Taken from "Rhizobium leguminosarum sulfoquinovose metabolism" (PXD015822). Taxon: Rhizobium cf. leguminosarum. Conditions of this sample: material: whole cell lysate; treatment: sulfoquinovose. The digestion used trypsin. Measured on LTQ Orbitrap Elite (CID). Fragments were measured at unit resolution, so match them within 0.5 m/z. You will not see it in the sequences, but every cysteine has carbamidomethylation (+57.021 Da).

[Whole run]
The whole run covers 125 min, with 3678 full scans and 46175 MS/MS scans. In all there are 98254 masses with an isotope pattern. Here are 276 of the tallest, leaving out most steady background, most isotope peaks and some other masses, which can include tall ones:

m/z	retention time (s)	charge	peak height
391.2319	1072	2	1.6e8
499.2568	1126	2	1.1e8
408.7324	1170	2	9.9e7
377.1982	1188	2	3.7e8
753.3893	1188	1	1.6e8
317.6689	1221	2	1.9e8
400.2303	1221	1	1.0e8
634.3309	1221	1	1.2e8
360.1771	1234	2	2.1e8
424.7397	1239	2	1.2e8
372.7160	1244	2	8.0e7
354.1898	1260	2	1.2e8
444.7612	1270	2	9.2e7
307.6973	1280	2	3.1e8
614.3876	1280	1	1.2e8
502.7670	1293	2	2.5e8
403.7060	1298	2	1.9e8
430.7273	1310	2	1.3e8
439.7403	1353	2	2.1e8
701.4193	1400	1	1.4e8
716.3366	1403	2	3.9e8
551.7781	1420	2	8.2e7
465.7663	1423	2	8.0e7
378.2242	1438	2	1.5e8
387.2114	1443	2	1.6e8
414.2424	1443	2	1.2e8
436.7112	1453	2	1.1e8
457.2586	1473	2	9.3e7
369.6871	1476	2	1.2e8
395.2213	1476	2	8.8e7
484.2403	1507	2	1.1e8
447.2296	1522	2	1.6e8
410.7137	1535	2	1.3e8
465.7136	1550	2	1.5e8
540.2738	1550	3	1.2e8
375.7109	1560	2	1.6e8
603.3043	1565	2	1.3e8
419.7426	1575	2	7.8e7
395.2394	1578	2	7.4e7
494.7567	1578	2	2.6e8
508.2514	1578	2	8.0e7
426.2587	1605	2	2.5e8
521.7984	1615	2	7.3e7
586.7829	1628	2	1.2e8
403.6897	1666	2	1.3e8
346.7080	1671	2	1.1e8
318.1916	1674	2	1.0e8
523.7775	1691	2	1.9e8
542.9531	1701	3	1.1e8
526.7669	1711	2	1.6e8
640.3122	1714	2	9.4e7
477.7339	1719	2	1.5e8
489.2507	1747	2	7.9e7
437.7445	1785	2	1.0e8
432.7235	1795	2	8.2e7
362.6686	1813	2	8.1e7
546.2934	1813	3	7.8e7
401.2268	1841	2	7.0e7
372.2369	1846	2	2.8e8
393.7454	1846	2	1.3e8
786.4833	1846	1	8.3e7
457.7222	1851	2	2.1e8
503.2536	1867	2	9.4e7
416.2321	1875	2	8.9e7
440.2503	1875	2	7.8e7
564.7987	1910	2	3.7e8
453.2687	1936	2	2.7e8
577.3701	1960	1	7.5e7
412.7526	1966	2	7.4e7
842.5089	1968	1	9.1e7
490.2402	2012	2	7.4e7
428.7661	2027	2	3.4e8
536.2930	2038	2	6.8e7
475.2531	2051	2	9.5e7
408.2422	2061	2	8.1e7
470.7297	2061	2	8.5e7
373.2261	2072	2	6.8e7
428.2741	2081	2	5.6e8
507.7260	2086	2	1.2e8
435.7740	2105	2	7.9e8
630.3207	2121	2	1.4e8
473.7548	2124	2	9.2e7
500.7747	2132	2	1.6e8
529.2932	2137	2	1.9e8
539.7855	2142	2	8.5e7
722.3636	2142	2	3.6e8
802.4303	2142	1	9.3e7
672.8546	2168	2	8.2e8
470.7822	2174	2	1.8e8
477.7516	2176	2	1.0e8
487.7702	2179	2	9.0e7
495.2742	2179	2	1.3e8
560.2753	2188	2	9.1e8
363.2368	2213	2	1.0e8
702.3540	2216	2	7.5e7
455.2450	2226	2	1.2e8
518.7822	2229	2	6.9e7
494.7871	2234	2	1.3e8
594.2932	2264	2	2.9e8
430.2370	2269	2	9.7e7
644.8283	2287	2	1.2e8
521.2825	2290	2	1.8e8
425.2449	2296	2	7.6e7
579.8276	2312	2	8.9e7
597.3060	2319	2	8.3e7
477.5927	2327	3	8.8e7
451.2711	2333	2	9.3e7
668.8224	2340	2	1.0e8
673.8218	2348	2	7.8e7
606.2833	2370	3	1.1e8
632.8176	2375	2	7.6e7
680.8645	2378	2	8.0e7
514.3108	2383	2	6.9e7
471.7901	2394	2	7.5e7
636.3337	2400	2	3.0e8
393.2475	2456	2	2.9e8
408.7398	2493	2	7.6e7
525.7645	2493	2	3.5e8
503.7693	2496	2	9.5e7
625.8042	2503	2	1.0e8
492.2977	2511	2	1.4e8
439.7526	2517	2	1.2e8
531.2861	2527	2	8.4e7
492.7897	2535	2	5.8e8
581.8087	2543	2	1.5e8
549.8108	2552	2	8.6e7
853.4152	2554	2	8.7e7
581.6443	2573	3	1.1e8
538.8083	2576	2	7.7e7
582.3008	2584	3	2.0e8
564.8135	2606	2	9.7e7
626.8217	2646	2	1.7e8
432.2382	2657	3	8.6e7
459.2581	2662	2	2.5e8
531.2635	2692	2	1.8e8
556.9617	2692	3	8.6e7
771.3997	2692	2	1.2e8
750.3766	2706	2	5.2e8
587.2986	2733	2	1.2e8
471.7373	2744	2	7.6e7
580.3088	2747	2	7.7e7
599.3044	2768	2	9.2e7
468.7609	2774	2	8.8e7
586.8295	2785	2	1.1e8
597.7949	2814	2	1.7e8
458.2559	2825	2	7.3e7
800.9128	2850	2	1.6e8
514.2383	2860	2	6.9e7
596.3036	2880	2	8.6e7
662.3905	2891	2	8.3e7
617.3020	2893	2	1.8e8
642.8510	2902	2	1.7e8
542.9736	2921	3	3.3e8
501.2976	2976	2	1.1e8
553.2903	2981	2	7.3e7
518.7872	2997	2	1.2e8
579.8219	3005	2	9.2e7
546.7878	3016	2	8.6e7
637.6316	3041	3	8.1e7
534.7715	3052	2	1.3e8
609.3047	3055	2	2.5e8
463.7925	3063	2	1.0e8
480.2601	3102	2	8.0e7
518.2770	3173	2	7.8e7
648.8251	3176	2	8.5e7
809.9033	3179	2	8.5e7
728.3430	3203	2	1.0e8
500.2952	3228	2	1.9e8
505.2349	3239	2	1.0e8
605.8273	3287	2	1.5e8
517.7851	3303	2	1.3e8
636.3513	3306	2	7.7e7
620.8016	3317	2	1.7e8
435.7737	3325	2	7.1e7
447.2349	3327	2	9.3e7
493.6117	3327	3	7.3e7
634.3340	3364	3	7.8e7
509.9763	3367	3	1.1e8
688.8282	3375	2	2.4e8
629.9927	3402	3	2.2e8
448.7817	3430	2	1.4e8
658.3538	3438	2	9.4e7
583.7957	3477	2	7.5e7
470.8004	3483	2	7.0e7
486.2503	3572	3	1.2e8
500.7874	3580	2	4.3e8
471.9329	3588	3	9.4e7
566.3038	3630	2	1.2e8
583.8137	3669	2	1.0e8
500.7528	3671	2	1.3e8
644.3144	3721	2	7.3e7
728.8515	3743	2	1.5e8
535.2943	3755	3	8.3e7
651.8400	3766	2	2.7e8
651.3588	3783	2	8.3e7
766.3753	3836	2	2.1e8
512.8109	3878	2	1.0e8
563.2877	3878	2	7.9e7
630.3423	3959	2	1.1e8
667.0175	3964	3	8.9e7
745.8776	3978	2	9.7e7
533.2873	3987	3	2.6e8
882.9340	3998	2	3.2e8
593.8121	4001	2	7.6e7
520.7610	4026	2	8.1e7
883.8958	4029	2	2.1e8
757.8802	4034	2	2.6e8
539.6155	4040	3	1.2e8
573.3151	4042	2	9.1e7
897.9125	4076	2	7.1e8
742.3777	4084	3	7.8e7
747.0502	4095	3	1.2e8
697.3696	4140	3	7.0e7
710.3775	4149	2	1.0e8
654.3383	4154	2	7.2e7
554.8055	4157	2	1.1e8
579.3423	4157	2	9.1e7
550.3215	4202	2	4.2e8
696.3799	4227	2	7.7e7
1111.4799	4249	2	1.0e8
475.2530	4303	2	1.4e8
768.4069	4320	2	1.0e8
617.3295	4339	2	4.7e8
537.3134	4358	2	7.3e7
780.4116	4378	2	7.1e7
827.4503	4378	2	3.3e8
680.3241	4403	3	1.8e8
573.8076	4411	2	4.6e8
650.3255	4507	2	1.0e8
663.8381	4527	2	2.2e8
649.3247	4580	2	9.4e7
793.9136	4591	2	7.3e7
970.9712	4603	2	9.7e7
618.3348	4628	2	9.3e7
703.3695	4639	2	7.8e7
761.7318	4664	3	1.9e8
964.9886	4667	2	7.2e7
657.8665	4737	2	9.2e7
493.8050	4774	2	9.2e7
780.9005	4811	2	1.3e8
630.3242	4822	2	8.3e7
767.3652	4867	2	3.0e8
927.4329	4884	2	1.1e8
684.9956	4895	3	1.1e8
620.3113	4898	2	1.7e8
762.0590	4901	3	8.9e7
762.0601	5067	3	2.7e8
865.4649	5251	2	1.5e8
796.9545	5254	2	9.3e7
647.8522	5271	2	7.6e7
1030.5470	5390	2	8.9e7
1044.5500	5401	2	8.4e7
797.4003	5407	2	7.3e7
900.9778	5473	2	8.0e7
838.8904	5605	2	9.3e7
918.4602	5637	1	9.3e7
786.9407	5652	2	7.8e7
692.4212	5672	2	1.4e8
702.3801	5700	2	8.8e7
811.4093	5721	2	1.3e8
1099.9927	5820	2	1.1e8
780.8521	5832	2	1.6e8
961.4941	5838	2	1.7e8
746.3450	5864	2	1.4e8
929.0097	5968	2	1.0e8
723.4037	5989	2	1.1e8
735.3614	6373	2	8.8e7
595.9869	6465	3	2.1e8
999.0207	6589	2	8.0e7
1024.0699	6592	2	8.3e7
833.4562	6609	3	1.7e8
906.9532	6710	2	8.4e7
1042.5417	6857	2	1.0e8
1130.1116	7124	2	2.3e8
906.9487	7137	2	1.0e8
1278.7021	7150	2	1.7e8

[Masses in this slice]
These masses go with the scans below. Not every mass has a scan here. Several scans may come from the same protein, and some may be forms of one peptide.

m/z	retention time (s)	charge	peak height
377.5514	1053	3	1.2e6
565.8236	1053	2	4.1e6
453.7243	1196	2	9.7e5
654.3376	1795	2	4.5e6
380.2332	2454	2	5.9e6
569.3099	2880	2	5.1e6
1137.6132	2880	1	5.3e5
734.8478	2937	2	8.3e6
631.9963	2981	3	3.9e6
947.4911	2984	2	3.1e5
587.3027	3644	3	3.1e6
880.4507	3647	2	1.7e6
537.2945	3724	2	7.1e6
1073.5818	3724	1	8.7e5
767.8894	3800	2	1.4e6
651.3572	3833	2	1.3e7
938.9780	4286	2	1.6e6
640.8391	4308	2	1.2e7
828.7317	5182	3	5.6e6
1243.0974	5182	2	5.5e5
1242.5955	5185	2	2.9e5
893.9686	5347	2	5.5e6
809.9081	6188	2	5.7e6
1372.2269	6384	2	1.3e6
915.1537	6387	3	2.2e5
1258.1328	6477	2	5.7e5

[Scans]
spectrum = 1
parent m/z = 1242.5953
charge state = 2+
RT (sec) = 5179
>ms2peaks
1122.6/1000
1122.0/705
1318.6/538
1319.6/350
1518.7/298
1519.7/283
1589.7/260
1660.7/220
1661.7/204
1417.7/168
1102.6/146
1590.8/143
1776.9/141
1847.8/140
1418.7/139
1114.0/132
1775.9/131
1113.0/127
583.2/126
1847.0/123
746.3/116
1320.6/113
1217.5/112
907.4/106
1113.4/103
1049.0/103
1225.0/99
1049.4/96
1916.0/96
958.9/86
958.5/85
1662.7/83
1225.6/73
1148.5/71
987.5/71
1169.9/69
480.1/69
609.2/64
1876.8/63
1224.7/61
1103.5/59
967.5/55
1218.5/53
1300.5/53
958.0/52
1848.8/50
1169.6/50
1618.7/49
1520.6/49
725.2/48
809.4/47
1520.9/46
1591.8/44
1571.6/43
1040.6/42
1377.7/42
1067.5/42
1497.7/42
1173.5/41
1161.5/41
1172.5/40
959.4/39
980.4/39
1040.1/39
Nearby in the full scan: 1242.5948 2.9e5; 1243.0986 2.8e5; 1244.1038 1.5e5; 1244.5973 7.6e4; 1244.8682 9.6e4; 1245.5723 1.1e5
What each peak is: 480.1 (y(4)) | 609.2 (y(5)) | 746.3 (y(6)) | 987.5 (y(8)) | 1102.6 (y(9)) | 1217.5 (y(10)) | 1318.6 (y(11)) | 1417.7 (y(12)) | 1518.7 (y(13)) | 1589.7 (y(14)) | 1660.7 (y(15)) | 1775.9 (y(16)) | 1847.0 (y(17)) | 980.4 (y(18)++) | 1122.0 (y(21)++) | 1067.5 (b(11)) | 1497.7 (b(15)) | 1169.6 (b(22)++) | 1300.5 (y(11)-H2O) | 1113.0 (y(21)-H2O++) | 1148.5 (b(12)-H2O) | 1103.5 (y(9) M+1) | 1218.5 (y(10) M+1) | 1319.6 (y(11) M+1) | 1418.7 (y(12) M+1) | 1519.7 (y(13) M+1) | 1590.8 (y(14) M+1) | 1661.7 (y(15) M+1) | 1776.9 (y(16) M+1) | 1847.8 (y(17) M+1)
Peptide candidates:
1. LQPADIADAATVTDDQIHEAFDK 0.99

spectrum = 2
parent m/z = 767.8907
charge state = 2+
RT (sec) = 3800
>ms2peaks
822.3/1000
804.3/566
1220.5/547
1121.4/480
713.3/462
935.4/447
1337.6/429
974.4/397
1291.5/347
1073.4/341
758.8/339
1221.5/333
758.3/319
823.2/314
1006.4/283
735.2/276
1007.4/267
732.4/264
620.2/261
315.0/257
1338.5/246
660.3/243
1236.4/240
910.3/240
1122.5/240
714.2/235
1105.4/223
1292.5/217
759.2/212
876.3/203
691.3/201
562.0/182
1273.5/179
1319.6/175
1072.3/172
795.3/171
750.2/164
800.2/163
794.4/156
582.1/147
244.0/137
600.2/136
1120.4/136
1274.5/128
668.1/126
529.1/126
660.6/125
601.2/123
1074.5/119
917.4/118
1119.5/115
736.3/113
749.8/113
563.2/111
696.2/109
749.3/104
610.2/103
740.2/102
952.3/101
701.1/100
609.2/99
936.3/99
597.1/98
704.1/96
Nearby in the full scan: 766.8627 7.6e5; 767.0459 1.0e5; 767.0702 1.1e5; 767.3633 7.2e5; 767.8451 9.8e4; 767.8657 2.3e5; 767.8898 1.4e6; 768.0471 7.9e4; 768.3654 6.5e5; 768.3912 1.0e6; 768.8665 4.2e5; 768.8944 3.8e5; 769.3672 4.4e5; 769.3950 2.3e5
What each peak is: 244.0 (y(2)) | 563.2 (y(5)) | 620.2 (y(6)) | 735.2 (y(7)) | 822.3 (y(8)) | 935.4 (y(9)) | 1006.4 (y(10)) | 1121.4 (y(11)) | 1220.5 (y(12)) | 1319.6 (y(13)) | 660.3 (y(13)++) | 529.1 (b(5)) | 600.2 (b(6)) | 713.3 (b(7)) | 800.2 (b(8)) | 1119.5 (b(11)) | 1291.5 (b(13)) | 917.4 (y(9)-H2O) | 582.1 (b(6)-H2O) | 696.2 (b(7)-NH3) | 1273.5 (b(13)-H2O) | 315.0 (b(3) or y(3)) | 758.8 (prec-H2O++) | 714.2 (b(7) M+1) | 736.3 (y(7) M+1) | 823.2 (y(8) M+1) | 936.3 (y(9) M+1) | 1122.5 (y(11) M+1) | 1221.5 (y(12) M+1) | 1292.5 (b(13) M+1)
Peptide candidates:
1. SQVVDAISN[+0.9840]GFTAPK 0.99

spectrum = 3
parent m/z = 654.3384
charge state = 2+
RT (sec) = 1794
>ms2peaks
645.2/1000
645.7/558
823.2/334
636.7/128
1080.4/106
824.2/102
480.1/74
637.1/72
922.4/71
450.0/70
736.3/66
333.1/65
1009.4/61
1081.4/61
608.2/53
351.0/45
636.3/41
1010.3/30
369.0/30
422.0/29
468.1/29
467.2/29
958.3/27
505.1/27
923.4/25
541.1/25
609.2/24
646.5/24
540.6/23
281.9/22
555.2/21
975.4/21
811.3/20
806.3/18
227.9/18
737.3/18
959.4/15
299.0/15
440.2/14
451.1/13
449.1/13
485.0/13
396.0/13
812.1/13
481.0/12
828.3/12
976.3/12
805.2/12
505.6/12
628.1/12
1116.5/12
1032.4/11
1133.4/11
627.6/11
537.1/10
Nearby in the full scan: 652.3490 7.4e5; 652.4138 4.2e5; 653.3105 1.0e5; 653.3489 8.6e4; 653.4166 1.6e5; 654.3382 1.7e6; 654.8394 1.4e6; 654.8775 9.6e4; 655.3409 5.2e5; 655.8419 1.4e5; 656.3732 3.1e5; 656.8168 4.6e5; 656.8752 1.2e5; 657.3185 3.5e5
What each peak is: 333.1 (y(3)) | 480.1 (y(4)) | 608.2 (y(5)) | 736.3 (y(6)) | 823.2 (y(7)) | 922.4 (y(8)) | 1009.4 (y(9)) | 505.1 (y(9)++) | 1080.4 (y(10)) | 540.6 (y(10)++) | 828.3 (b(8)) | 975.4 (b(9)) | 1032.4 (b(10)) | 281.9 (b(3)-NH3) | 369.0 (b(4)-NH3) | 467.2 (b(5)-H2O) | 468.1 (b(5)-NH3) | 555.2 (b(6)-NH3) | 811.3 (b(8)-NH3) | 958.3 (b(9)-NH3) | 645.2 (prec-H2O++) | 481.0 (y(4) M+1) | 609.2 (y(5) M+1) | 737.3 (y(6) M+1) | 812.1 (b(8)-NH3 M+1) | 824.2 (y(7) M+1) | 923.4 (y(8) M+1) | 959.4 (b(9)-NH3 M+1) | 976.3 (b(9) M+1) | 1010.3 (y(9) M+1) | 1081.4 (y(10) M+1)
Peptide candidates:
1. QVASVSQQFGTR 0.99

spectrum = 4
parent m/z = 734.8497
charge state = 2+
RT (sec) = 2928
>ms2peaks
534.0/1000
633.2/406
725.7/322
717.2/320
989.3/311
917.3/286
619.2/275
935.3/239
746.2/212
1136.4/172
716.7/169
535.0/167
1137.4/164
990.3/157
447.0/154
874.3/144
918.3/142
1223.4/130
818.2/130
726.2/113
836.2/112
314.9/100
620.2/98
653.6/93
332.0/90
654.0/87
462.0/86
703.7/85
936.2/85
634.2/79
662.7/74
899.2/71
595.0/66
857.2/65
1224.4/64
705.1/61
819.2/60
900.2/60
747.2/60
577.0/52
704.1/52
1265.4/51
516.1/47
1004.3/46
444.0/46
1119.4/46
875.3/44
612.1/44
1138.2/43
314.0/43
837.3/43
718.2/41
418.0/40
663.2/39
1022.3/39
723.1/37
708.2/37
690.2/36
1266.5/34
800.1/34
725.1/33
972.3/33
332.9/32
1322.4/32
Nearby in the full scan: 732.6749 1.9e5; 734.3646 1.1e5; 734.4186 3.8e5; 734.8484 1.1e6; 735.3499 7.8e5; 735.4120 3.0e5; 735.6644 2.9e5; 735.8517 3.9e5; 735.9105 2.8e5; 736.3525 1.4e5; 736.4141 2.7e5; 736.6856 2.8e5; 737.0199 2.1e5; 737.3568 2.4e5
What each peak is: 332.0 (y(3)) | 447.0 (y(4)) | 534.0 (y(5)) | 633.2 (y(6)) | 746.2 (y(7)) | 874.3 (y(8)) | 989.3 (y(9)) | 1136.4 (y(10)) | 1223.4 (y(11)) | 612.1 (y(11)++) | 662.7 (y(12)++) | 332.9 (b(4)) | 595.0 (b(6)) | 723.1 (b(7)) | 836.2 (b(8)) | 935.3 (b(9)) | 1022.3 (b(10)) | 1137.4 (b(11)) | 1265.4 (b(12)) | 1322.4 (b(13)) | 314.0 (y(3)-H2O) | 516.1 (y(5)-H2O) | 857.2 (y(8)-NH3) | 972.3 (y(9)-NH3) | 653.6 (y(12)-H2O++) | 314.9 (b(4)-H2O) | 462.0 (b(5)-H2O) | 577.0 (b(6)-H2O) | 705.1 (b(7)-H2O) | 818.2 (b(8)-H2O) | 917.3 (b(9)-H2O) | 1004.3 (b(10)-H2O) | 725.7 (prec-H2O++) | 535.0 (y(5) M+1) | 634.2 (y(6) M+1) | 747.2 (y(7) M+1) | 837.3 (b(8) M+1) | 875.3 (y(8) M+1) | 936.2 (b(9) M+1) | 990.3 (y(9) M+1) | 1138.2 (b(11) M+1) | 1224.4 (y(11) M+1) | 1266.5 (b(12) M+1)
Peptide candidates:
1. SGTSFDQLVSDQGK 0.99

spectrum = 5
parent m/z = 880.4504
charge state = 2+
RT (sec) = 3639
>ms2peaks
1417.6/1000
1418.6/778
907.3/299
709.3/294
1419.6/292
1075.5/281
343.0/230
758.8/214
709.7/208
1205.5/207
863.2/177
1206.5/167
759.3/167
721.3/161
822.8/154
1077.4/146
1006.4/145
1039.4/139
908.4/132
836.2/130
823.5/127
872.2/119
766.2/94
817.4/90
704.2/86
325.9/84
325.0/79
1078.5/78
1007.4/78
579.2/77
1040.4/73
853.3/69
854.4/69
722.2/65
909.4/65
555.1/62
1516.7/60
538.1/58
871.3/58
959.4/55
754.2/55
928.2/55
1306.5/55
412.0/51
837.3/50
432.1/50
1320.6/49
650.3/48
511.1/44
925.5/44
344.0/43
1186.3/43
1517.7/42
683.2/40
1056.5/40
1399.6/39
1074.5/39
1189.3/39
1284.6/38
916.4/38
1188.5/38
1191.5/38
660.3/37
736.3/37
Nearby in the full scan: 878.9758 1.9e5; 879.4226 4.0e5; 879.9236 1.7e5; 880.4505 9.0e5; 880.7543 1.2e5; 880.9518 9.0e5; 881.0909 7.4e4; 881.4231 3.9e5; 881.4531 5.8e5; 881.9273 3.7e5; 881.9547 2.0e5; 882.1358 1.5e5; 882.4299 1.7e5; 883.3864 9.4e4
What each peak is: 432.1 (y(4)) | 579.2 (y(5)) | 650.3 (y(6)) | 721.3 (y(7)) | 836.2 (y(8)) | 907.3 (y(9)) | 1006.4 (y(10)) | 1077.4 (y(11)) | 1205.5 (y(12)) | 1320.6 (y(13)) | 1417.6 (y(14)) | 709.3 (y(14)++) | 1516.7 (y(15)) | 758.8 (y(15)++) | 822.8 (y(16)++) | 343.0 (b(3)) | 555.1 (b(5)) | 683.2 (b(6)) | 754.2 (b(7)) | 853.3 (b(8)) | 1039.4 (b(10)) | 704.2 (y(7)-NH3) | 1188.5 (y(12)-NH3) | 325.0 (b(3)-H2O) | 325.9 (b(3)-NH3) | 538.1 (b(5)-NH3) | 736.3 (b(7)-H2O) | 871.3 (prec-H2O++) | 722.2 (y(7) M+1) | 837.3 (y(8) M+1) | 908.4 (y(9) M+1) | 1007.4 (y(10) M+1) | 1040.4 (b(10) M+1) | 1078.5 (y(11) M+1) | 1206.5 (y(12) M+1) | 1418.6 (y(14) M+1) | 1517.7 (y(15) M+1)
Peptide candidates:
1. DKVPDQAVADAAFAVSR 0.99

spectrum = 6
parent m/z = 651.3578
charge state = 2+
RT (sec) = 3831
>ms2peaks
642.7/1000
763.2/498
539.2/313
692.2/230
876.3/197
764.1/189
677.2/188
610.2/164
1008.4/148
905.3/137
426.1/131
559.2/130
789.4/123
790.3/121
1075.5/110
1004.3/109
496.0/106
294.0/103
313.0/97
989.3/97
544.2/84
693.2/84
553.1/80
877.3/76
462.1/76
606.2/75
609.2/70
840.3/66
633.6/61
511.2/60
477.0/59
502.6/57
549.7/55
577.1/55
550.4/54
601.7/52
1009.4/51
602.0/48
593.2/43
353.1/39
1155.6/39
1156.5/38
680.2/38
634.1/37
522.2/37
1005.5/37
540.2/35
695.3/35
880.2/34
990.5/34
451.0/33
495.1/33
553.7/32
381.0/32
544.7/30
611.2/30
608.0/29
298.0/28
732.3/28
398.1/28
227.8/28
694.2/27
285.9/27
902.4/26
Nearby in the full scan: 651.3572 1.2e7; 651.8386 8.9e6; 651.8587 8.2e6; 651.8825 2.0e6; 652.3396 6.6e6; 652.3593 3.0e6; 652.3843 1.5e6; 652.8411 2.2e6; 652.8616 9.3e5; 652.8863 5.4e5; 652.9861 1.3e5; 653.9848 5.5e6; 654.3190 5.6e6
What each peak is: 294.0 (y(2)) | 462.1 (y(4)) | 577.1 (y(5)) | 692.2 (y(6)) | 763.2 (y(7)) | 876.3 (y(8)) | 989.3 (y(9)) | 495.1 (y(9)++) | 313.0 (b(3)) | 426.1 (b(4)) | 539.2 (b(5)) | 610.2 (b(6)) | 840.3 (b(8)) | 1008.4 (b(10)) | 1155.6 (b(11)) | 522.2 (b(5)-NH3) | 593.2 (b(6)-NH3) | 398.1 (a(4)) | 511.2 (a(5)) | 559.2 (y(5)-H2O or y(10)++) | 642.7 (prec-H2O++) | 540.2 (b(5) M+1) | 611.2 (b(6) M+1) | 693.2 (y(6) M+1) | 764.1 (y(7) M+1) | 877.3 (y(8) M+1) | 1009.4 (b(10) M+1)
Peptide candidates:
1. LAQLIADDPAFK 0.99

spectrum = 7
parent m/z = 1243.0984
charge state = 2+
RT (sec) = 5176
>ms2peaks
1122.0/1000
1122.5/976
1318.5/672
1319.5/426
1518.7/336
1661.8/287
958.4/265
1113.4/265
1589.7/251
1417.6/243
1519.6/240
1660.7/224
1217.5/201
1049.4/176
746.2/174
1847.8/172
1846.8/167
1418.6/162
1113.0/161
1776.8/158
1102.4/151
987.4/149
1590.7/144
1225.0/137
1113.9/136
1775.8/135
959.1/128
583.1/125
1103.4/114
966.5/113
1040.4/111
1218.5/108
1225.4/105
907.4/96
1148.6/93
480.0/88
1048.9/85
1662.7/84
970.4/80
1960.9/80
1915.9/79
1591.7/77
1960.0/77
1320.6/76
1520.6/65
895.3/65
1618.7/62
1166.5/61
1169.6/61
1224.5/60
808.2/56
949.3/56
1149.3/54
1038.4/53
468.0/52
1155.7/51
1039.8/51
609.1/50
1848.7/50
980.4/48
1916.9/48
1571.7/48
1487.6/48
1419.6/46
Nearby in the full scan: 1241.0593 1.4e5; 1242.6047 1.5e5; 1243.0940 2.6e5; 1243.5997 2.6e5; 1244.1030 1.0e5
What each peak is: 746.2 (y(6)) | 987.4 (y(8)) | 1102.4 (y(9)) | 1217.5 (y(10)) | 1318.5 (y(11)) | 1417.6 (y(12)) | 1518.7 (y(13)) | 1589.7 (y(14)) | 1660.7 (y(15)) | 1775.8 (y(16)) | 1846.8 (y(17)) | 1960.0 (y(18)) | 980.4 (y(18)++) | 1122.0 (y(21)++) | 895.3 (b(9)) | 966.5 (b(10)) | 1166.5 (b(12)) | 1169.6 (b(22)++) | 970.4 (y(8)-NH3) | 1571.7 (y(14)-H2O) | 1113.0 (y(21)-H2O++) | 949.3 (b(10)-NH3) | 1148.6 (b(12)-H2O) | 1103.4 (y(9) M+1) | 1218.5 (y(10) M+1) | 1319.5 (y(11) M+1) | 1418.6 (y(12) M+1) | 1519.6 (y(13) M+1) | 1590.7 (y(14) M+1) | 1661.8 (y(15) M+1) | 1776.8 (y(16) M+1) | 1847.8 (y(17) M+1) | 1960.9 (y(18) M+1)
Peptide candidates:
1. LQPADIADAATVTDDQIHEAFDK isolated at M+1 0.99

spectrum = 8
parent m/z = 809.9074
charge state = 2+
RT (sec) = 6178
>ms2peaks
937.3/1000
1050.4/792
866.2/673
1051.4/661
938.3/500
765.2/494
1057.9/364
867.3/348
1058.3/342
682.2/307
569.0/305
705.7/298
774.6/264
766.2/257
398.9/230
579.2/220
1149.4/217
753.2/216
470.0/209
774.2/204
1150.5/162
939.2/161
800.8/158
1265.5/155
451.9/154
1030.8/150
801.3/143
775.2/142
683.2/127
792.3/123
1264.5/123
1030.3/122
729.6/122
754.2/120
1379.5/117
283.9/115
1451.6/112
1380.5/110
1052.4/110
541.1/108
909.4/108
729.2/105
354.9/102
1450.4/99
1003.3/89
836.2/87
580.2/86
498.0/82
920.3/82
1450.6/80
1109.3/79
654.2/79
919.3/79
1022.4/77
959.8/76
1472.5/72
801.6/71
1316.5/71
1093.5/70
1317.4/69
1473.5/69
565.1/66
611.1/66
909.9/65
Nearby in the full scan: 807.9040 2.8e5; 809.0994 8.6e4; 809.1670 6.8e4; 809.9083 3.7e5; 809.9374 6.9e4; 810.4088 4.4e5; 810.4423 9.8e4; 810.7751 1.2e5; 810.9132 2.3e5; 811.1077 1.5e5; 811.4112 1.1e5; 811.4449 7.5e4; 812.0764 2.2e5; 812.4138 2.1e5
What each peak is: 579.2 (y(5)) | 765.2 (y(6)) | 866.2 (y(7)) | 937.3 (y(8)) | 1050.4 (y(9)) | 1149.4 (y(10)) | 1264.5 (y(11)) | 1379.5 (y(12)) | 1450.4 (y(13)) | 774.2 (y(14)++) | 354.9 (b(4)) | 470.0 (b(5)) | 569.0 (b(6)) | 682.2 (b(7)) | 753.2 (b(8)) | 1316.5 (b(12)) | 1472.5 (b(14)) | 919.3 (y(8)-H2O) | 920.3 (y(8)-NH3) | 451.9 (b(5)-H2O) | 836.2 (b(9)-H2O) | 1022.4 (b(10)-H2O) | 541.1 (a(6)) | 654.2 (a(7)) | 800.8 (prec-H2O++) | 580.2 (y(5) M+1) | 683.2 (b(7) M+1) | 754.2 (b(8) M+1) | 766.2 (y(6) M+1) | 867.3 (y(7) M+1) | 938.3 (y(8) M+1) | 1051.4 (y(9) M+1) | 1150.5 (y(10) M+1) | 1317.4 (b(12) M+1) | 1380.5 (y(12) M+1) | 1473.5 (b(14) M+1)
Peptide candidates:
1. APADDVLATWFEGVK 0.99

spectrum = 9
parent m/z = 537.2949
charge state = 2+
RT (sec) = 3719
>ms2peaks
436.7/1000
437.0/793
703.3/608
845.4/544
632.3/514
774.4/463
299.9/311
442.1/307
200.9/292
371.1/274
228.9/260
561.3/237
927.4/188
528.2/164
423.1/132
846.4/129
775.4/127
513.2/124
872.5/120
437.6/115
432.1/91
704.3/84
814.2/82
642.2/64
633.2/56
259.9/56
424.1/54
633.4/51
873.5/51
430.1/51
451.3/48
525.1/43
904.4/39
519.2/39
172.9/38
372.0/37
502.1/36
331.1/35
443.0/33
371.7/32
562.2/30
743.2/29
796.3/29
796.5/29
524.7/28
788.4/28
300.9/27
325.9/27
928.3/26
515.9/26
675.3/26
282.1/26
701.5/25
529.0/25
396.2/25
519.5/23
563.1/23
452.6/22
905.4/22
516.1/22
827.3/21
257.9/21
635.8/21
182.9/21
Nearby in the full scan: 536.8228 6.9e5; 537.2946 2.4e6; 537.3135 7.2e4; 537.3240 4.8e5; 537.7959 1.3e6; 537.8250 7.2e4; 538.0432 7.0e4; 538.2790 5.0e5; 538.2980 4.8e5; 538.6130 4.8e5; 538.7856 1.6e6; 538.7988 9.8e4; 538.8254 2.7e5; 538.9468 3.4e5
What each peak is: 331.1 (y(3)) | 432.1 (y(4)) | 561.3 (y(5)) | 632.3 (y(6)) | 703.3 (y(7)) | 774.4 (y(8)) | 845.4 (y(9)) | 423.1 (y(9)++) | 228.9 (b(2)) | 299.9 (b(3)) | 371.1 (b(4)) | 442.1 (b(5)) | 513.2 (b(6)) | 642.2 (b(7)) | 743.2 (b(8)) | 814.2 (b(9)) | 927.4 (b(10)) | 827.3 (y(9)-H2O) | 282.1 (b(3)-H2O) | 796.3 (b(9)-H2O) | 200.9 (a(2)) | 528.2 (prec-H2O++) | 443.0 (b(5) M+1) | 562.2 (y(5) M+1) | 633.2 (y(6) M+1) | 704.3 (y(7) M+1) | 775.4 (y(8) M+1) | 846.4 (y(9) M+1) | 928.3 (b(10) M+1)
Peptide candidates:
1. DLAAAAETALK 0.99

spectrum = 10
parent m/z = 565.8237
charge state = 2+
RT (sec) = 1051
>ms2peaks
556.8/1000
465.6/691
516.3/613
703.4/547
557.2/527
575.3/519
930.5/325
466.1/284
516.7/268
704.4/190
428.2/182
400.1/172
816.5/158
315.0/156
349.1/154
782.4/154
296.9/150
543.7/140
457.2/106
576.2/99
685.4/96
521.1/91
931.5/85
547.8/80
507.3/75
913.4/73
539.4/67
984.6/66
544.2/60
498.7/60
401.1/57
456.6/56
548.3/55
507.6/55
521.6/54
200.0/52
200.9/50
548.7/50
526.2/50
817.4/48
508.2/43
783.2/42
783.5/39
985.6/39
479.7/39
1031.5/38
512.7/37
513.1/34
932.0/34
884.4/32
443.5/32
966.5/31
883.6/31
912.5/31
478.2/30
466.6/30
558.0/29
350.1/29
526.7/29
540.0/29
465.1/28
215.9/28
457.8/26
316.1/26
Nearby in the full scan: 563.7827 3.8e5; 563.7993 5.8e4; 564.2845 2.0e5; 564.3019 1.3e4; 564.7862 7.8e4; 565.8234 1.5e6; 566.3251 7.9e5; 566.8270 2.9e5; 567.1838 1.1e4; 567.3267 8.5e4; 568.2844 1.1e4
What each peak is: 349.1 (y(3)) | 478.2 (y(4)) | 575.3 (y(5)) | 703.4 (y(6)) | 816.5 (y(7)) | 930.5 (y(8)) | 465.6 (y(8)++) | 1031.5 (y(9)) | 516.3 (y(9)++) | 315.0 (b(3)) | 428.2 (b(4)) | 782.4 (b(7)) | 883.6 (b(8)) | 984.6 (b(9)) | 685.4 (y(6)-H2O) | 912.5 (y(8)-H2O) | 913.4 (y(8)-NH3) | 966.5 (b(9)-H2O) | 556.8 (prec-H2O++) | 350.1 (y(3) M+1) | 576.2 (y(5) M+1) | 704.4 (y(6) M+1) | 817.4 (y(7) M+1) | 931.5 (y(8) M+1) | 985.6 (b(9) M+1)
Peptide candidates:
1. VTNIKPETTK 0.99

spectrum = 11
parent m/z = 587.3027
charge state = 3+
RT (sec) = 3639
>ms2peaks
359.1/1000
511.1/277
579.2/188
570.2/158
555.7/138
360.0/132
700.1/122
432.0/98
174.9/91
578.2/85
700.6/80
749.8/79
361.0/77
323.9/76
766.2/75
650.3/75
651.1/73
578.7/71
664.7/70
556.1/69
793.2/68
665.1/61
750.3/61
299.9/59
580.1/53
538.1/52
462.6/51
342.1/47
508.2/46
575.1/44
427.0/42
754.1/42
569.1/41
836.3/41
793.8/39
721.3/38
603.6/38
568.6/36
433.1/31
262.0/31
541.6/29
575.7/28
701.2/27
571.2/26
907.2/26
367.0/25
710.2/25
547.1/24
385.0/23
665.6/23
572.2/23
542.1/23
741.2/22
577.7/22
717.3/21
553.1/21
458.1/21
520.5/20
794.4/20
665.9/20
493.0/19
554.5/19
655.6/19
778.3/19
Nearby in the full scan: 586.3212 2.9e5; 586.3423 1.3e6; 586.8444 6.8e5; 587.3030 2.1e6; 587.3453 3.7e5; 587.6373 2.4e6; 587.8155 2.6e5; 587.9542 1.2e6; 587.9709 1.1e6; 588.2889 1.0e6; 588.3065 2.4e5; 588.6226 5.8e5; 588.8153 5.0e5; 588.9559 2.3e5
The same neutral mass as scan 5, in a different charge state and at about the same time. Shared peaks include that scan's b(7), y(4), y(5), y(6), y(7) and y(8).
What each peak is: 174.9 (y(1)) | 262.0 (y(2)) | 432.0 (y(4)) | 579.2 (y(5)) | 650.3 (y(6)) | 721.3 (y(7)) | 836.3 (y(8)) | 754.1 (b(7)) | 555.7 (b(11)++) | 664.7 (b(13)++) | 538.1 (b(5)-NH3) | 511.1 (b(10)-H2O++) | 700.1 (b(14)++ or y(14)-H2O++) | 433.1 (y(4) M+1) | 580.1 (y(5) M+1)
Peptide candidates:
1. DKVPDQAVADAAFAVSR 0.99

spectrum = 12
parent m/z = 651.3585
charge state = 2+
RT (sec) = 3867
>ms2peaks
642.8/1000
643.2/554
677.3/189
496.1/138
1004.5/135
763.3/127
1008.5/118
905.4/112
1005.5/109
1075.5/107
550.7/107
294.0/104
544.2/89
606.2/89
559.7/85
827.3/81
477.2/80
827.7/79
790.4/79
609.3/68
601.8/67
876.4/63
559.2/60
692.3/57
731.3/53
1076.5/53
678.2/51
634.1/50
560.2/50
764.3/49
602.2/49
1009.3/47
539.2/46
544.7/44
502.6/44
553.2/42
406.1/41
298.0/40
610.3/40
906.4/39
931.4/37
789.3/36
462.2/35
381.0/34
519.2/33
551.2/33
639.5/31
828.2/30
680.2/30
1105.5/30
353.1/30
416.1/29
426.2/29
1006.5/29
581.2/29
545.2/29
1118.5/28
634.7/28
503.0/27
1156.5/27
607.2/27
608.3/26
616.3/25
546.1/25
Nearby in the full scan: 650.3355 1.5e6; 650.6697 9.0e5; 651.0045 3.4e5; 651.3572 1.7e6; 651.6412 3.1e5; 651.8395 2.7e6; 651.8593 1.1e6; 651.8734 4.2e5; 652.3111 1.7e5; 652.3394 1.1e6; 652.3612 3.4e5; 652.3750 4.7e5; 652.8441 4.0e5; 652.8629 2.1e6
The same precursor as scan 6. Recurring here: that scan's b(4), b(10), y(2), y(4), y(6), y(7) and y(8).
What each peak is: 294.0 (y(2)) | 462.2 (y(4)) | 692.3 (y(6)) | 763.3 (y(7)) | 876.4 (y(8)) | 559.7 (y(10)++) | 426.2 (b(4)) | 1008.5 (b(10)) | 642.8 (prec-H2O++) | 643.2 (prec-NH3++) | 764.3 (y(7) M+1) | 1009.3 (b(10) M+1)
Peptide candidates:
1. LAQLIADDPAFK 0.65
2. LALQIADDPAFK 0.05
Two adjacent residues could be the other way round.

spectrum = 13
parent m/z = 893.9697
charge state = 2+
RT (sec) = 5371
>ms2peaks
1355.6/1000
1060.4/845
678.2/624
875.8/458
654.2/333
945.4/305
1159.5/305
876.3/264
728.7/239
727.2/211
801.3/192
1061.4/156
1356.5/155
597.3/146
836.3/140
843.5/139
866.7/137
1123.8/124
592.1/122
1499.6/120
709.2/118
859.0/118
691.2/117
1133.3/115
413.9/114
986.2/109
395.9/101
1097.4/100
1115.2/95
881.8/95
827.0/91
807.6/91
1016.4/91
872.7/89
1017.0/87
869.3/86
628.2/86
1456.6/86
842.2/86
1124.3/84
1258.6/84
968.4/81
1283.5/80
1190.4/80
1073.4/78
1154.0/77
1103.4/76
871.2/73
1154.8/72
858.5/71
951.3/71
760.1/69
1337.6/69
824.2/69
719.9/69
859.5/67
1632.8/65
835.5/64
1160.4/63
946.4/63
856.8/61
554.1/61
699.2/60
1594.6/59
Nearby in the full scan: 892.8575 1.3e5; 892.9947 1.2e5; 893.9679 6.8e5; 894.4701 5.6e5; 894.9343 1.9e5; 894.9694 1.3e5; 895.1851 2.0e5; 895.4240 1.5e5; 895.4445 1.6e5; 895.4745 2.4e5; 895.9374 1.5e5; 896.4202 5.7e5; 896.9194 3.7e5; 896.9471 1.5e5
What each peak is: 597.3 (y(5)) | 654.2 (y(6)) | 801.3 (y(7)) | 945.4 (y(9)) | 1060.4 (y(10)) | 1159.5 (y(11)) | 1258.6 (y(12)) | 1355.6 (y(13)) | 678.2 (y(13)++) | 1456.6 (y(14)) | 728.7 (y(14)++) | 836.3 (y(17)++) | 628.2 (b(7)) | 727.2 (b(8)) | 842.2 (b(9)) | 986.2 (b(11)) | 1133.3 (b(12)) | 1190.4 (b(13)) | 1499.6 (b(16)) | 1337.6 (y(13)-H2O) | 719.9 (y(14)-H2O++) | 413.9 (b(5)-H2O) | 709.2 (b(8)-H2O) | 824.2 (b(9)-H2O) | 968.4 (b(11)-H2O) | 1594.6 (b(17)-H2O) | 699.2 (a(8)) | 946.4 (y(9) M+1) | 1061.4 (y(10) M+1) | 1160.4 (y(11) M+1) | 1356.5 (y(13) M+1)
Peptide candidates:
1. DGGTTPVVDGSFGPVILR 0.99

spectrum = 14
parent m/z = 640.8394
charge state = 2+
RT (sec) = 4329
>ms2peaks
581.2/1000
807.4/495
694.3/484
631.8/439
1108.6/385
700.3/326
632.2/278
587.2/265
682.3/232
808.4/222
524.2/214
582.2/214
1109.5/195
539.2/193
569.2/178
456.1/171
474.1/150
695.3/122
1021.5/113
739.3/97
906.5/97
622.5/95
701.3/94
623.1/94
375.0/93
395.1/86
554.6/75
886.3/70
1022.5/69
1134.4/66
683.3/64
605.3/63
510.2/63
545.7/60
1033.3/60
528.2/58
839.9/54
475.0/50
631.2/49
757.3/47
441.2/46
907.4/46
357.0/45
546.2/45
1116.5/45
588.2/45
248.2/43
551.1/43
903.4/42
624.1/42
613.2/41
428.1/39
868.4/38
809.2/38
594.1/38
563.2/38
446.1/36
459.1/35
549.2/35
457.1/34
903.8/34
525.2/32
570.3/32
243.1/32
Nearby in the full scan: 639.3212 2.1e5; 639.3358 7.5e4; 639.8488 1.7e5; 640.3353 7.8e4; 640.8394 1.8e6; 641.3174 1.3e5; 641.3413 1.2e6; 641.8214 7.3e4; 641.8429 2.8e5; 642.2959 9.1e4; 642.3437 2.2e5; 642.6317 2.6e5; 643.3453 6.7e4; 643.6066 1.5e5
What each peak is: 248.2 (y(2)) | 395.1 (y(3)) | 524.2 (y(4)) | 581.2 (y(5)) | 694.3 (y(6)) | 807.4 (y(7)) | 906.5 (y(8)) | 1021.5 (y(9)) | 1108.6 (y(10)) | 375.0 (b(4)) | 474.1 (b(5)) | 587.2 (b(6)) | 700.3 (b(7)) | 757.3 (b(8)) | 886.3 (b(9)) | 1033.3 (b(10)) | 1134.4 (b(11)) | 563.2 (y(5)-H2O) | 357.0 (b(4)-H2O) | 456.1 (b(5)-H2O) | 569.2 (b(6)-H2O) | 682.3 (b(7)-H2O) | 739.3 (b(8)-H2O) | 868.4 (b(9)-H2O) | 1116.5 (b(11)-H2O) | 446.1 (a(5)) | 631.8 (prec-H2O++) | 475.0 (b(5) M+1) | 525.2 (y(4) M+1) | 570.3 (b(6)-H2O M+1) | 582.2 (y(5) M+1) | 588.2 (b(6) M+1) | 683.3 (b(7)-H2O M+1) | 695.3 (y(6) M+1) | 701.3 (b(7) M+1) | 808.4 (y(7) M+1) | 907.4 (y(8) M+1) | 1022.5 (y(9) M+1) | 1109.5 (y(10) M+1)
Peptide candidates:
1. TASDVLLGEFTK 0.99

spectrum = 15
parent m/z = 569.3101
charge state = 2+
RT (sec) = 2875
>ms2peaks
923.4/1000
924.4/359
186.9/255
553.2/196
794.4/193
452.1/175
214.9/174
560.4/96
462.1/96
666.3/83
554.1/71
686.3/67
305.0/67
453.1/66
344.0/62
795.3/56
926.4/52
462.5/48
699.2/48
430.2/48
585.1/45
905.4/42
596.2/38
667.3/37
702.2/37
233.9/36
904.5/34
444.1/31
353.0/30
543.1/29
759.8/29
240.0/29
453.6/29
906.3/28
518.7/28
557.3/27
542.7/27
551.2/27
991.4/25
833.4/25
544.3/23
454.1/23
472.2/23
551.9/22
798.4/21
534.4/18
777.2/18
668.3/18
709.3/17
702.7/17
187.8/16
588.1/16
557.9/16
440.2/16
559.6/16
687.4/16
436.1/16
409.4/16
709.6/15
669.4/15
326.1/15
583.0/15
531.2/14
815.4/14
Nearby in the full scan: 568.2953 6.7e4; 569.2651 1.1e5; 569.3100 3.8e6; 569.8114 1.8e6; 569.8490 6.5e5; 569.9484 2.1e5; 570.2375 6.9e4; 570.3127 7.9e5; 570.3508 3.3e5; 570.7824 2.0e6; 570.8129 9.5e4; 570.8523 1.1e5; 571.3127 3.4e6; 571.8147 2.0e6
What each peak is: 233.9 (y(2)) | 305.0 (y(3)) | 452.1 (y(4)) | 553.2 (y(5)) | 666.3 (y(6)) | 794.4 (y(7)) | 923.4 (y(8)) | 462.1 (y(8)++) | 518.7 (y(9)++) | 214.9 (b(2)) | 344.0 (b(3)) | 472.2 (b(4)) | 585.1 (b(5)) | 686.3 (b(6)) | 833.4 (b(7)) | 991.4 (b(9)) | 905.4 (y(8)-H2O) | 186.9 (a(2)) | 444.1 (a(4)) | 560.4 (prec-H2O++) | 453.1 (y(4) M+1) | 554.1 (y(5) M+1) | 667.3 (y(6) M+1) | 687.4 (b(6) M+1) | 795.3 (y(7) M+1) | 924.4 (y(8) M+1)
Peptide candidates:
1. TIEQLTFASK 0.99

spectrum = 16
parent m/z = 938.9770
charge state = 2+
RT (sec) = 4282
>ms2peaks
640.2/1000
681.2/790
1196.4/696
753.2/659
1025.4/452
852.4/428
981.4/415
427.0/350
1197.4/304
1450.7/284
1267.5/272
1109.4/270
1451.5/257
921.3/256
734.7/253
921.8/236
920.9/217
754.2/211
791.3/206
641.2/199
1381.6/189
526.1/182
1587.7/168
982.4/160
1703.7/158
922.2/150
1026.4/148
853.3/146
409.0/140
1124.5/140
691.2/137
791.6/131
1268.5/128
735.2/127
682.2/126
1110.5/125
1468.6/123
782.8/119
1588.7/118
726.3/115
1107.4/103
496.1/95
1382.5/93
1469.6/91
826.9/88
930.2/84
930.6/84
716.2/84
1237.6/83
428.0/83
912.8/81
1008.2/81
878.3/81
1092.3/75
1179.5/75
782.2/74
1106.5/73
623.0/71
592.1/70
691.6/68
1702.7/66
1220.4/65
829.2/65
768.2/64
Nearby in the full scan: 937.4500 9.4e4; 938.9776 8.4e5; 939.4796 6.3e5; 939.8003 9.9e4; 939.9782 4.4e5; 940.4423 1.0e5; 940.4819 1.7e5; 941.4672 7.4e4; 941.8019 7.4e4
What each peak is: 427.0 (y(3)) | 526.1 (y(4)) | 640.2 (y(5)) | 753.2 (y(6)) | 852.4 (y(7)) | 981.4 (y(8)) | 1109.4 (y(9)) | 1196.4 (y(10)) | 1267.5 (y(11)) | 1381.6 (y(12)) | 691.2 (y(12)++) | 1468.6 (y(13)) | 734.7 (y(13)++) | 791.3 (y(14)++) | 826.9 (y(15)++) | 496.1 (b(5)) | 681.2 (b(7)) | 768.2 (b(8)) | 1025.4 (b(10)) | 1124.5 (b(11)) | 1237.6 (b(12)) | 1450.7 (b(14)) | 1587.7 (b(15)) | 1702.7 (b(16)) | 623.0 (y(5)-NH3) | 1092.3 (y(9)-NH3) | 1179.5 (y(10)-NH3) | 782.2 (y(14)-H2O++) | 592.1 (b(6)-H2O) | 878.3 (b(9)-H2O) | 1106.5 (b(11)-H2O) | 1107.4 (b(11)-NH3) | 1220.4 (b(12)-NH3) | 409.0 (b(4) or y(3)-H2O) | 428.0 (y(3) M+1) | 641.2 (y(5) M+1) | 682.2 (b(7) M+1) | 754.2 (y(6) M+1) | 853.3 (y(7) M+1) | 982.4 (y(8) M+1) | 1026.4 (b(10) M+1) | 1110.5 (y(9) M+1) | 1197.4 (y(10) M+1) | 1268.5 (y(11) M+1) | 1382.5 (y(12) M+1) | 1469.6 (y(13) M+1) | 1588.7 (b(15) M+1)
Peptide candidates:
1. [-17.0265]-QLALSNASQEVINVHDR 0.99

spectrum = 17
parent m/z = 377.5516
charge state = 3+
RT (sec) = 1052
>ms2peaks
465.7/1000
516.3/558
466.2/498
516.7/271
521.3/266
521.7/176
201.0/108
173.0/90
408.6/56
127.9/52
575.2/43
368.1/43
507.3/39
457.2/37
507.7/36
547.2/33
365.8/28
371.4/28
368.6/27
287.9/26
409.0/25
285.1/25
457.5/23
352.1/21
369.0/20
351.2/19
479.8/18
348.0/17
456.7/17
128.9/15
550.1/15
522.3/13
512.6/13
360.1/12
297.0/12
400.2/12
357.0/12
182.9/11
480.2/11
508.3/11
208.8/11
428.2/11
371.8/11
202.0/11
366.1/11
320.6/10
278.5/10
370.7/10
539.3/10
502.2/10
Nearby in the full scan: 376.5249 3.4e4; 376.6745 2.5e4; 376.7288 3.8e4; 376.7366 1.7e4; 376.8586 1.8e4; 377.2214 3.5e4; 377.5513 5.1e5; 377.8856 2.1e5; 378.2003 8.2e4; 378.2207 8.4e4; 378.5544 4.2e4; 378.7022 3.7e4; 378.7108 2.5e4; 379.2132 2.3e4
Same neutral mass as scan 10, at another charge and at about the same time. The peaks in common include scan 10's y(5), y(8)++ and y(9)++.
What each peak is: 575.2 (y(5)) | 409.0 (y(7)++) | 465.7 (y(8)++) | 516.3 (y(9)++) | 201.0 (b(2)) | 173.0 (a(2))
Peptide candidates:
1. VTNIKPETTK 0.99

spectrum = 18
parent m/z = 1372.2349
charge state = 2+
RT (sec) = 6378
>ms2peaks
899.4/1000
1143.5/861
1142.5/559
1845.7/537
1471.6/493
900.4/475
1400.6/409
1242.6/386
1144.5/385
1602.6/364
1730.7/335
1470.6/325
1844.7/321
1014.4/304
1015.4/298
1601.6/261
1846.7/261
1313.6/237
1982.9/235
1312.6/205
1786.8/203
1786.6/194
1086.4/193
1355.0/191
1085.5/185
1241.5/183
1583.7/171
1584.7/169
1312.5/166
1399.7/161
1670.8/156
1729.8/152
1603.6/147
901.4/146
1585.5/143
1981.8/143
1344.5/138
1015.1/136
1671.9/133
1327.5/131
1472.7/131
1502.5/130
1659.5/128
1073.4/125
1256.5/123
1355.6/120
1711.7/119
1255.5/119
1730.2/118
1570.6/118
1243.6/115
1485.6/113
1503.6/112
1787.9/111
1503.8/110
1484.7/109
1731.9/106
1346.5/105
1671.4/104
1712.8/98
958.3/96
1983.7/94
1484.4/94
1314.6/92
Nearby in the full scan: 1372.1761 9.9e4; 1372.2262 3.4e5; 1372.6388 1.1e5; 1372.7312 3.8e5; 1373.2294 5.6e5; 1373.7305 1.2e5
What each peak is: 899.4 (y(8)) | 1014.4 (y(9)) | 1085.5 (y(10)) | 1142.5 (y(11)) | 1241.5 (y(12)) | 1312.6 (y(13)) | 1399.7 (y(14)) | 1470.6 (y(15)) | 1670.8 (y(17)) | 1981.8 (y(20)) | 958.3 (b(11)) | 1073.4 (b(12)) | 1344.5 (b(15)) | 1502.5 (b(17)) | 1601.6 (b(18)) | 1729.8 (b(20)) | 1844.7 (b(21)) | 1255.5 (b(14)-H2O) | 1484.7 (b(17)-H2O) | 1583.7 (b(18)-H2O) | 1711.7 (b(20)-H2O) | 900.4 (y(8) M+1) | 1503.6 (b(17) M+1) | 1584.7 (b(18)-H2O M+1) | 1712.8 (b(20)-H2O M+1)
Peptide candidates:
1. AGVTAAFSGPVDTVASAVGADPSTQILLK 0.90

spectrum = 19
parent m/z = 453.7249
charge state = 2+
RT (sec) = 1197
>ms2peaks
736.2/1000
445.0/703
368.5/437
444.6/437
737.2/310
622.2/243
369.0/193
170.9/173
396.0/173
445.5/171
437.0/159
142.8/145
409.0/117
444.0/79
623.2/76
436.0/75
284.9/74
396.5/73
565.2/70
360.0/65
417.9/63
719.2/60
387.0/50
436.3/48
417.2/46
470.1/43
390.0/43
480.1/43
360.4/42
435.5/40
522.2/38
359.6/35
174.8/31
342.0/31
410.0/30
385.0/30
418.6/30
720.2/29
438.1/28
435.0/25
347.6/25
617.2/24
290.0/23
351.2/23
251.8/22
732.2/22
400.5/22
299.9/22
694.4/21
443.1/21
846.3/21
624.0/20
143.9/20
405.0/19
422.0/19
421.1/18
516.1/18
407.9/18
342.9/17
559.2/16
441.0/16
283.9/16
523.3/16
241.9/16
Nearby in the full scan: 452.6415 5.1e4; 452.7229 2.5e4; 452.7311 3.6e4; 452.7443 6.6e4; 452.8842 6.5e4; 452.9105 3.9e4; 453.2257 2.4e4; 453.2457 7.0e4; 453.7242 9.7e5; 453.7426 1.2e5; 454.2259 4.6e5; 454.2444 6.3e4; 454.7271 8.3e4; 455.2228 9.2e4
What each peak is: 290.0 (y(2)) | 437.0 (y(3)) | 565.2 (y(4)) | 622.2 (y(5)) | 736.2 (y(6)) | 368.5 (y(6)++) | 170.9 (b(2)) | 284.9 (b(3)) | 342.0 (b(4)) | 470.1 (b(5)) | 617.2 (b(6)) | 732.2 (b(7)) | 719.2 (y(6)-NH3) | 409.0 (y(7)-H2O++) | 445.0 (prec-H2O++) | 438.1 (y(3) M+1) | 623.2 (y(5) M+1) | 720.2 (y(6)-NH3 M+1) | 737.2 (y(6) M+1)
Peptide candidates:
1. AVNGQFDR 0.99

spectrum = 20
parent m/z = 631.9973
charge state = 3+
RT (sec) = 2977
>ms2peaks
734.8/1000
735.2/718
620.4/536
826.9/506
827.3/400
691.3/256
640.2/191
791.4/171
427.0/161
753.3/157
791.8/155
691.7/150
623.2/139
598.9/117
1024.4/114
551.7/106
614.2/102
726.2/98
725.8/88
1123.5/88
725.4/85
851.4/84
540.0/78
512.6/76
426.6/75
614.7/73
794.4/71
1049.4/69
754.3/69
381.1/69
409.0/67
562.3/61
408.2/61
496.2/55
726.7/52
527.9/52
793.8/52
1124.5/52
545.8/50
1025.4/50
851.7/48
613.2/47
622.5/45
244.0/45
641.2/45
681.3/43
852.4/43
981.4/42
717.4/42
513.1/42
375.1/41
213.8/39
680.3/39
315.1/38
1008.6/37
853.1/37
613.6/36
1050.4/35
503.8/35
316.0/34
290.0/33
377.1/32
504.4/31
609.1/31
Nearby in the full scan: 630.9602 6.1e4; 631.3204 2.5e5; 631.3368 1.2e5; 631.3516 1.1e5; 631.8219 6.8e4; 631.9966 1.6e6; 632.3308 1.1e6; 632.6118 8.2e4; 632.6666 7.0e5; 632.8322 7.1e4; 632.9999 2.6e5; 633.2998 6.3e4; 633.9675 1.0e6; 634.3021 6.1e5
Relative to scan 16, this peptide measures about 17.03 Da heavier. Recurring here: that scan's y(3), y(5), y(6), y(8), y(12)++, y(13)++, y(14)++ and y(15)++.
What each peak is: 290.0 (y(2)) | 427.0 (y(3)) | 640.2 (y(5)) | 753.3 (y(6)) | 981.4 (y(8)) | 598.9 (y(10)++) | 691.3 (y(12)++) | 735.2 (y(13)++) | 791.4 (y(14)++) | 826.9 (y(15)++) | 551.7 (y(15)+++) | 623.2 (y(5)-NH3) | 408.2 (b(4)-H2O) | 496.2 (b(5)-NH3) | 680.3 (b(7)-H2O) | 681.3 (b(7)-NH3) | 1024.4 (b(10)-H2O) | 1123.5 (b(11)-H2O) | 725.4 (b(14)-H2O++) | 851.4 (b(16)-H2O++) | 641.2 (y(5) M+1) | 754.3 (y(6) M+1)
Peptide candidates:
1. QLALSNASQEVINVHDR 0.99

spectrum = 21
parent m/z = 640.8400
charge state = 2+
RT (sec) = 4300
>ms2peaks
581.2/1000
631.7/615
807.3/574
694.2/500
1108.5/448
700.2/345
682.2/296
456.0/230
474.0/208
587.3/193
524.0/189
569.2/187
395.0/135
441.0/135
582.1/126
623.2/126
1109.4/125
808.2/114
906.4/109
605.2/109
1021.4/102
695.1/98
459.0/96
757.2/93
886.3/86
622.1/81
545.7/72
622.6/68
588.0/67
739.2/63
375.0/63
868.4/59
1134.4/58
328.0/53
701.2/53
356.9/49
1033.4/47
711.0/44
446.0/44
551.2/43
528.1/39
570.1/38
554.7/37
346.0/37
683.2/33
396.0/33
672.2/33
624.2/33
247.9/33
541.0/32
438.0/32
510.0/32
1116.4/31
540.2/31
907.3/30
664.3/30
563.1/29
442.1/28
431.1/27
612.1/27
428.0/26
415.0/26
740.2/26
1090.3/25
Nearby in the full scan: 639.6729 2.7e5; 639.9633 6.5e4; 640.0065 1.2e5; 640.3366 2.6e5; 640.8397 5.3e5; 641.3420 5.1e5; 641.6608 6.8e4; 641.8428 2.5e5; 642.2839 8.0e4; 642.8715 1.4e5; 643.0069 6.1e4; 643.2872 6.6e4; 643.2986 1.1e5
Same precursor as scan 14 and at about the same time. The peaks in common include scan 14's y(3), y(4), y(5), y(6), y(7), y(8), y(9) and y(10).
What each peak is: 247.9 (y(2)) | 395.0 (y(3)) | 524.0 (y(4)) | 581.2 (y(5)) | 694.2 (y(6)) | 807.3 (y(7)) | 906.4 (y(8)) | 1021.4 (y(9)) | 1108.5 (y(10)) | 554.7 (y(10)++) | 375.0 (b(4)) | 474.0 (b(5)) | 587.3 (b(6)) | 700.2 (b(7)) | 757.2 (b(8)) | 886.3 (b(9)) | 1033.4 (b(10)) | 1134.4 (b(11)) | 563.1 (y(5)-H2O) | 1090.3 (y(10)-H2O) | 356.9 (b(4)-H2O) | 456.0 (b(5)-H2O) | 569.2 (b(6)-H2O) | 682.2 (b(7)-H2O) | 739.2 (b(8)-H2O) | 868.4 (b(9)-H2O) | 1116.4 (b(11)-H2O) | 446.0 (a(5)) | 672.2 (a(7)) | 631.7 (prec-H2O++) | 396.0 (y(3) M+1) | 570.1 (b(6)-H2O M+1) | 582.1 (y(5) M+1) | 683.2 (b(7)-H2O M+1) | 695.1 (y(6) M+1) | 701.2 (b(7) M+1) | 740.2 (b(8)-H2O M+1) | 808.2 (y(7) M+1) | 907.3 (y(8) M+1) | 1109.4 (y(10) M+1)
Peptide candidates:
1. TASDVLLGEFTK 0.99

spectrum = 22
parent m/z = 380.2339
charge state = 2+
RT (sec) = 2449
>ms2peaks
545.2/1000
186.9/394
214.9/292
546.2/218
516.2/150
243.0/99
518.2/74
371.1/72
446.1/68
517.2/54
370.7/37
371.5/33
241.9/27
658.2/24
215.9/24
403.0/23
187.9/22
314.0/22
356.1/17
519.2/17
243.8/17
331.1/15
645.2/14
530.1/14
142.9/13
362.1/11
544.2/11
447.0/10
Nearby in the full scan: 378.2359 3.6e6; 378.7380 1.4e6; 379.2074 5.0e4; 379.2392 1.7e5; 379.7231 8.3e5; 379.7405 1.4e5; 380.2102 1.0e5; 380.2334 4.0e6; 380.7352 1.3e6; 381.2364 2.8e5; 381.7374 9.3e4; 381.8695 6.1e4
What each peak is: 331.1 (y(3)) | 446.1 (y(4)) | 545.2 (y(5)) | 658.2 (y(6)) | 214.9 (b(2)) | 243.0 (y(2)-NH3) | 186.9 (a(2)) | 371.1 (prec-H2O++) | 447.0 (y(4) M+1) | 546.2 (y(5) M+1)
Peptide candidates:
1. TLVDALK 0.65

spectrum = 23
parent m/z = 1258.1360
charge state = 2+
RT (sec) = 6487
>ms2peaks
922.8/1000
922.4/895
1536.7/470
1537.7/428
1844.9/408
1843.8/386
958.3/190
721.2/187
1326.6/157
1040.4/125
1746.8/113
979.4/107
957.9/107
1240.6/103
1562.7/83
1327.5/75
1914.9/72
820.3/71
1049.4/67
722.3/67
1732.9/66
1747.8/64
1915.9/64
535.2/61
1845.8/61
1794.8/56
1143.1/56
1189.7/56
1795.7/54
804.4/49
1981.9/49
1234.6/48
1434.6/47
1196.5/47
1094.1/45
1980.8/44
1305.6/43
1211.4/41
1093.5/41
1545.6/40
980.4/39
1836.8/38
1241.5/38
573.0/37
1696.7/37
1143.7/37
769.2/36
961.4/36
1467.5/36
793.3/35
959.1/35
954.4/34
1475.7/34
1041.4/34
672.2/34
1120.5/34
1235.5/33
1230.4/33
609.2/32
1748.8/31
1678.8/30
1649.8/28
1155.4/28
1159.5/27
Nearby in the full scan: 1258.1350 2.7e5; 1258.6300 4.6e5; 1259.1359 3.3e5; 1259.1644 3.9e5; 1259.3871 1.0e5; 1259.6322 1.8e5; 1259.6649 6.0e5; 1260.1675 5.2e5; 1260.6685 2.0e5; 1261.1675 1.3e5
What each peak is: 535.2 (y(4)) | 721.2 (y(5)) | 820.3 (y(6)) | 1040.4 (y(8)) | 1155.4 (y(9)) | 1326.6 (y(11)) | 1536.7 (y(13)) | 1649.8 (y(14)) | 1746.8 (y(15)) | 1843.8 (y(16)) | 922.8 (y(16)++) | 1914.9 (y(17)) | 958.3 (y(17)++) | 1093.5 (y(20)++) | 1143.1 (y(21)++) | 672.2 (b(7)) | 769.2 (b(8)) | 979.4 (b(10)) | 1189.7 (b(12)) | 1475.7 (b(15)) | 1794.8 (b(18)) | 1980.8 (b(19)) | 961.4 (b(10)-H2O) | 1678.8 (b(17)-NH3) | 722.3 (y(5) M+1) | 980.4 (b(10) M+1) | 1041.4 (y(8) M+1) | 1327.5 (y(11) M+1) | 1537.7 (y(13) M+1) | 1747.8 (y(15) M+1) | 1795.7 (b(18) M+1) | 1844.9 (y(16) M+1) | 1915.9 (y(17) M+1) | 1981.9 (b(19) M+1)
Peptide candidates:
1. TEVGVDAPPLPIGNDGYVWFNVR 0.99

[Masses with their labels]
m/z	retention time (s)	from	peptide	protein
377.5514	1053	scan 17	VTNIKPETTK	Parvulin-like PPIase (A0A7Y2RA60)
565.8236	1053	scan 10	VTNIKPETTK	Parvulin-like PPIase (A0A7Y2RA60)
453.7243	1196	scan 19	AVNGQFDR	Parvulin-like PPIase (A0A7Y2RA60)
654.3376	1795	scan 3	QVASVSQQFGTR	Parvulin-like PPIase (A0A7Y2RA60)
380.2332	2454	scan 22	TLVDALK (uncertain)	Parvulin-like PPIase (A0A7Y2RA60), if the peptide is right
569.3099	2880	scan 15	TIEQLTFASK	Parvulin-like PPIase (A0A7Y2RA60)
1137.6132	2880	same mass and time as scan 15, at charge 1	TIEQLTFASK	Parvulin-like PPIase (A0A7Y2RA60)
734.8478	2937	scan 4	SGTSFDQLVSDQGK	Parvulin-like PPIase (A0A7Y2RA60)
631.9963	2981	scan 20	QLALSNASQEVINVHDR	Parvulin-like PPIase (A0A7Y2RA60)
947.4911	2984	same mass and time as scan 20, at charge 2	QLALSNASQEVINVHDR	Parvulin-like PPIase (A0A7Y2RA60)
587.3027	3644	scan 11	DKVPDQAVADAAFAVSR	Parvulin-like PPIase (A0A7Y2RA60)
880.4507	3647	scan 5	DKVPDQAVADAAFAVSR	Parvulin-like PPIase (A0A7Y2RA60)
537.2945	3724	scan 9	DLAAAAETALK	Parvulin-like PPIase (A0A7Y2RA60)
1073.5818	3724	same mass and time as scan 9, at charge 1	DLAAAAETALK	Parvulin-like PPIase (A0A7Y2RA60)
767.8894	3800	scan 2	SQVVDAISN[+0.9840]GFTAPK	Parvulin-like PPIase (A0A7Y2RA60)
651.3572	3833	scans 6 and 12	LAQLIADDPAFK	Parvulin-like PPIase (A0A7Y2RA60)
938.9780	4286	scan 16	[-17.0265]-QLALSNASQEVINVHDR	Parvulin-like PPIase (A0A7Y2RA60)
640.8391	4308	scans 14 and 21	TASDVLLGEFTK	Parvulin-like PPIase (A0A7Y2RA60)
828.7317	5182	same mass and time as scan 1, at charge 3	LQPADIADAATVTDDQIHEAFDK	Parvulin-like PPIase (A0A7Y2RA60)
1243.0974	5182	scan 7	LQPADIADAATVTDDQIHEAFDK isolated at M+1	Parvulin-like PPIase (A0A7Y2RA60)
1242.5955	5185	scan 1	LQPADIADAATVTDDQIHEAFDK	Parvulin-like PPIase (A0A7Y2RA60)
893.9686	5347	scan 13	DGGTTPVVDGSFGPVILR	Parvulin-like PPIase (A0A7Y2RA60)
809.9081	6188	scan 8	APADDVLATWFEGVK	Parvulin-like PPIase (A0A7Y2RA60)
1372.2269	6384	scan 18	AGVTAAFSGPVDTVASAVGADPSTQILLK	a variant or close relative of Parvulin-like PPIase (A0A7Y2RA60)
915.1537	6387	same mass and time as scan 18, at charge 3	AGVTAAFSGPVDTVASAVGADPSTQILLK	a variant or close relative of Parvulin-like PPIase (A0A7Y2RA60)
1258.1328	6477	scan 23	TEVGVDAPPLPIGNDGYVWFNVR	a variant or close relative of Parvulin-like PPIase (A0A7Y2RA60)

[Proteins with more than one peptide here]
- Scans 1, 2, 3, 4, 5, 6, 7, 8, 9, 10, 11, 13, 14, 15, 16, 17, 18, 19, 20, 21 and 23: 16 peptides of Parvulin-like PPIase (HLI17_27225, A0A7Y2RA60, Rhizobium laguerreae) or of its close relatives. Scans 12 and 22 may belong here too.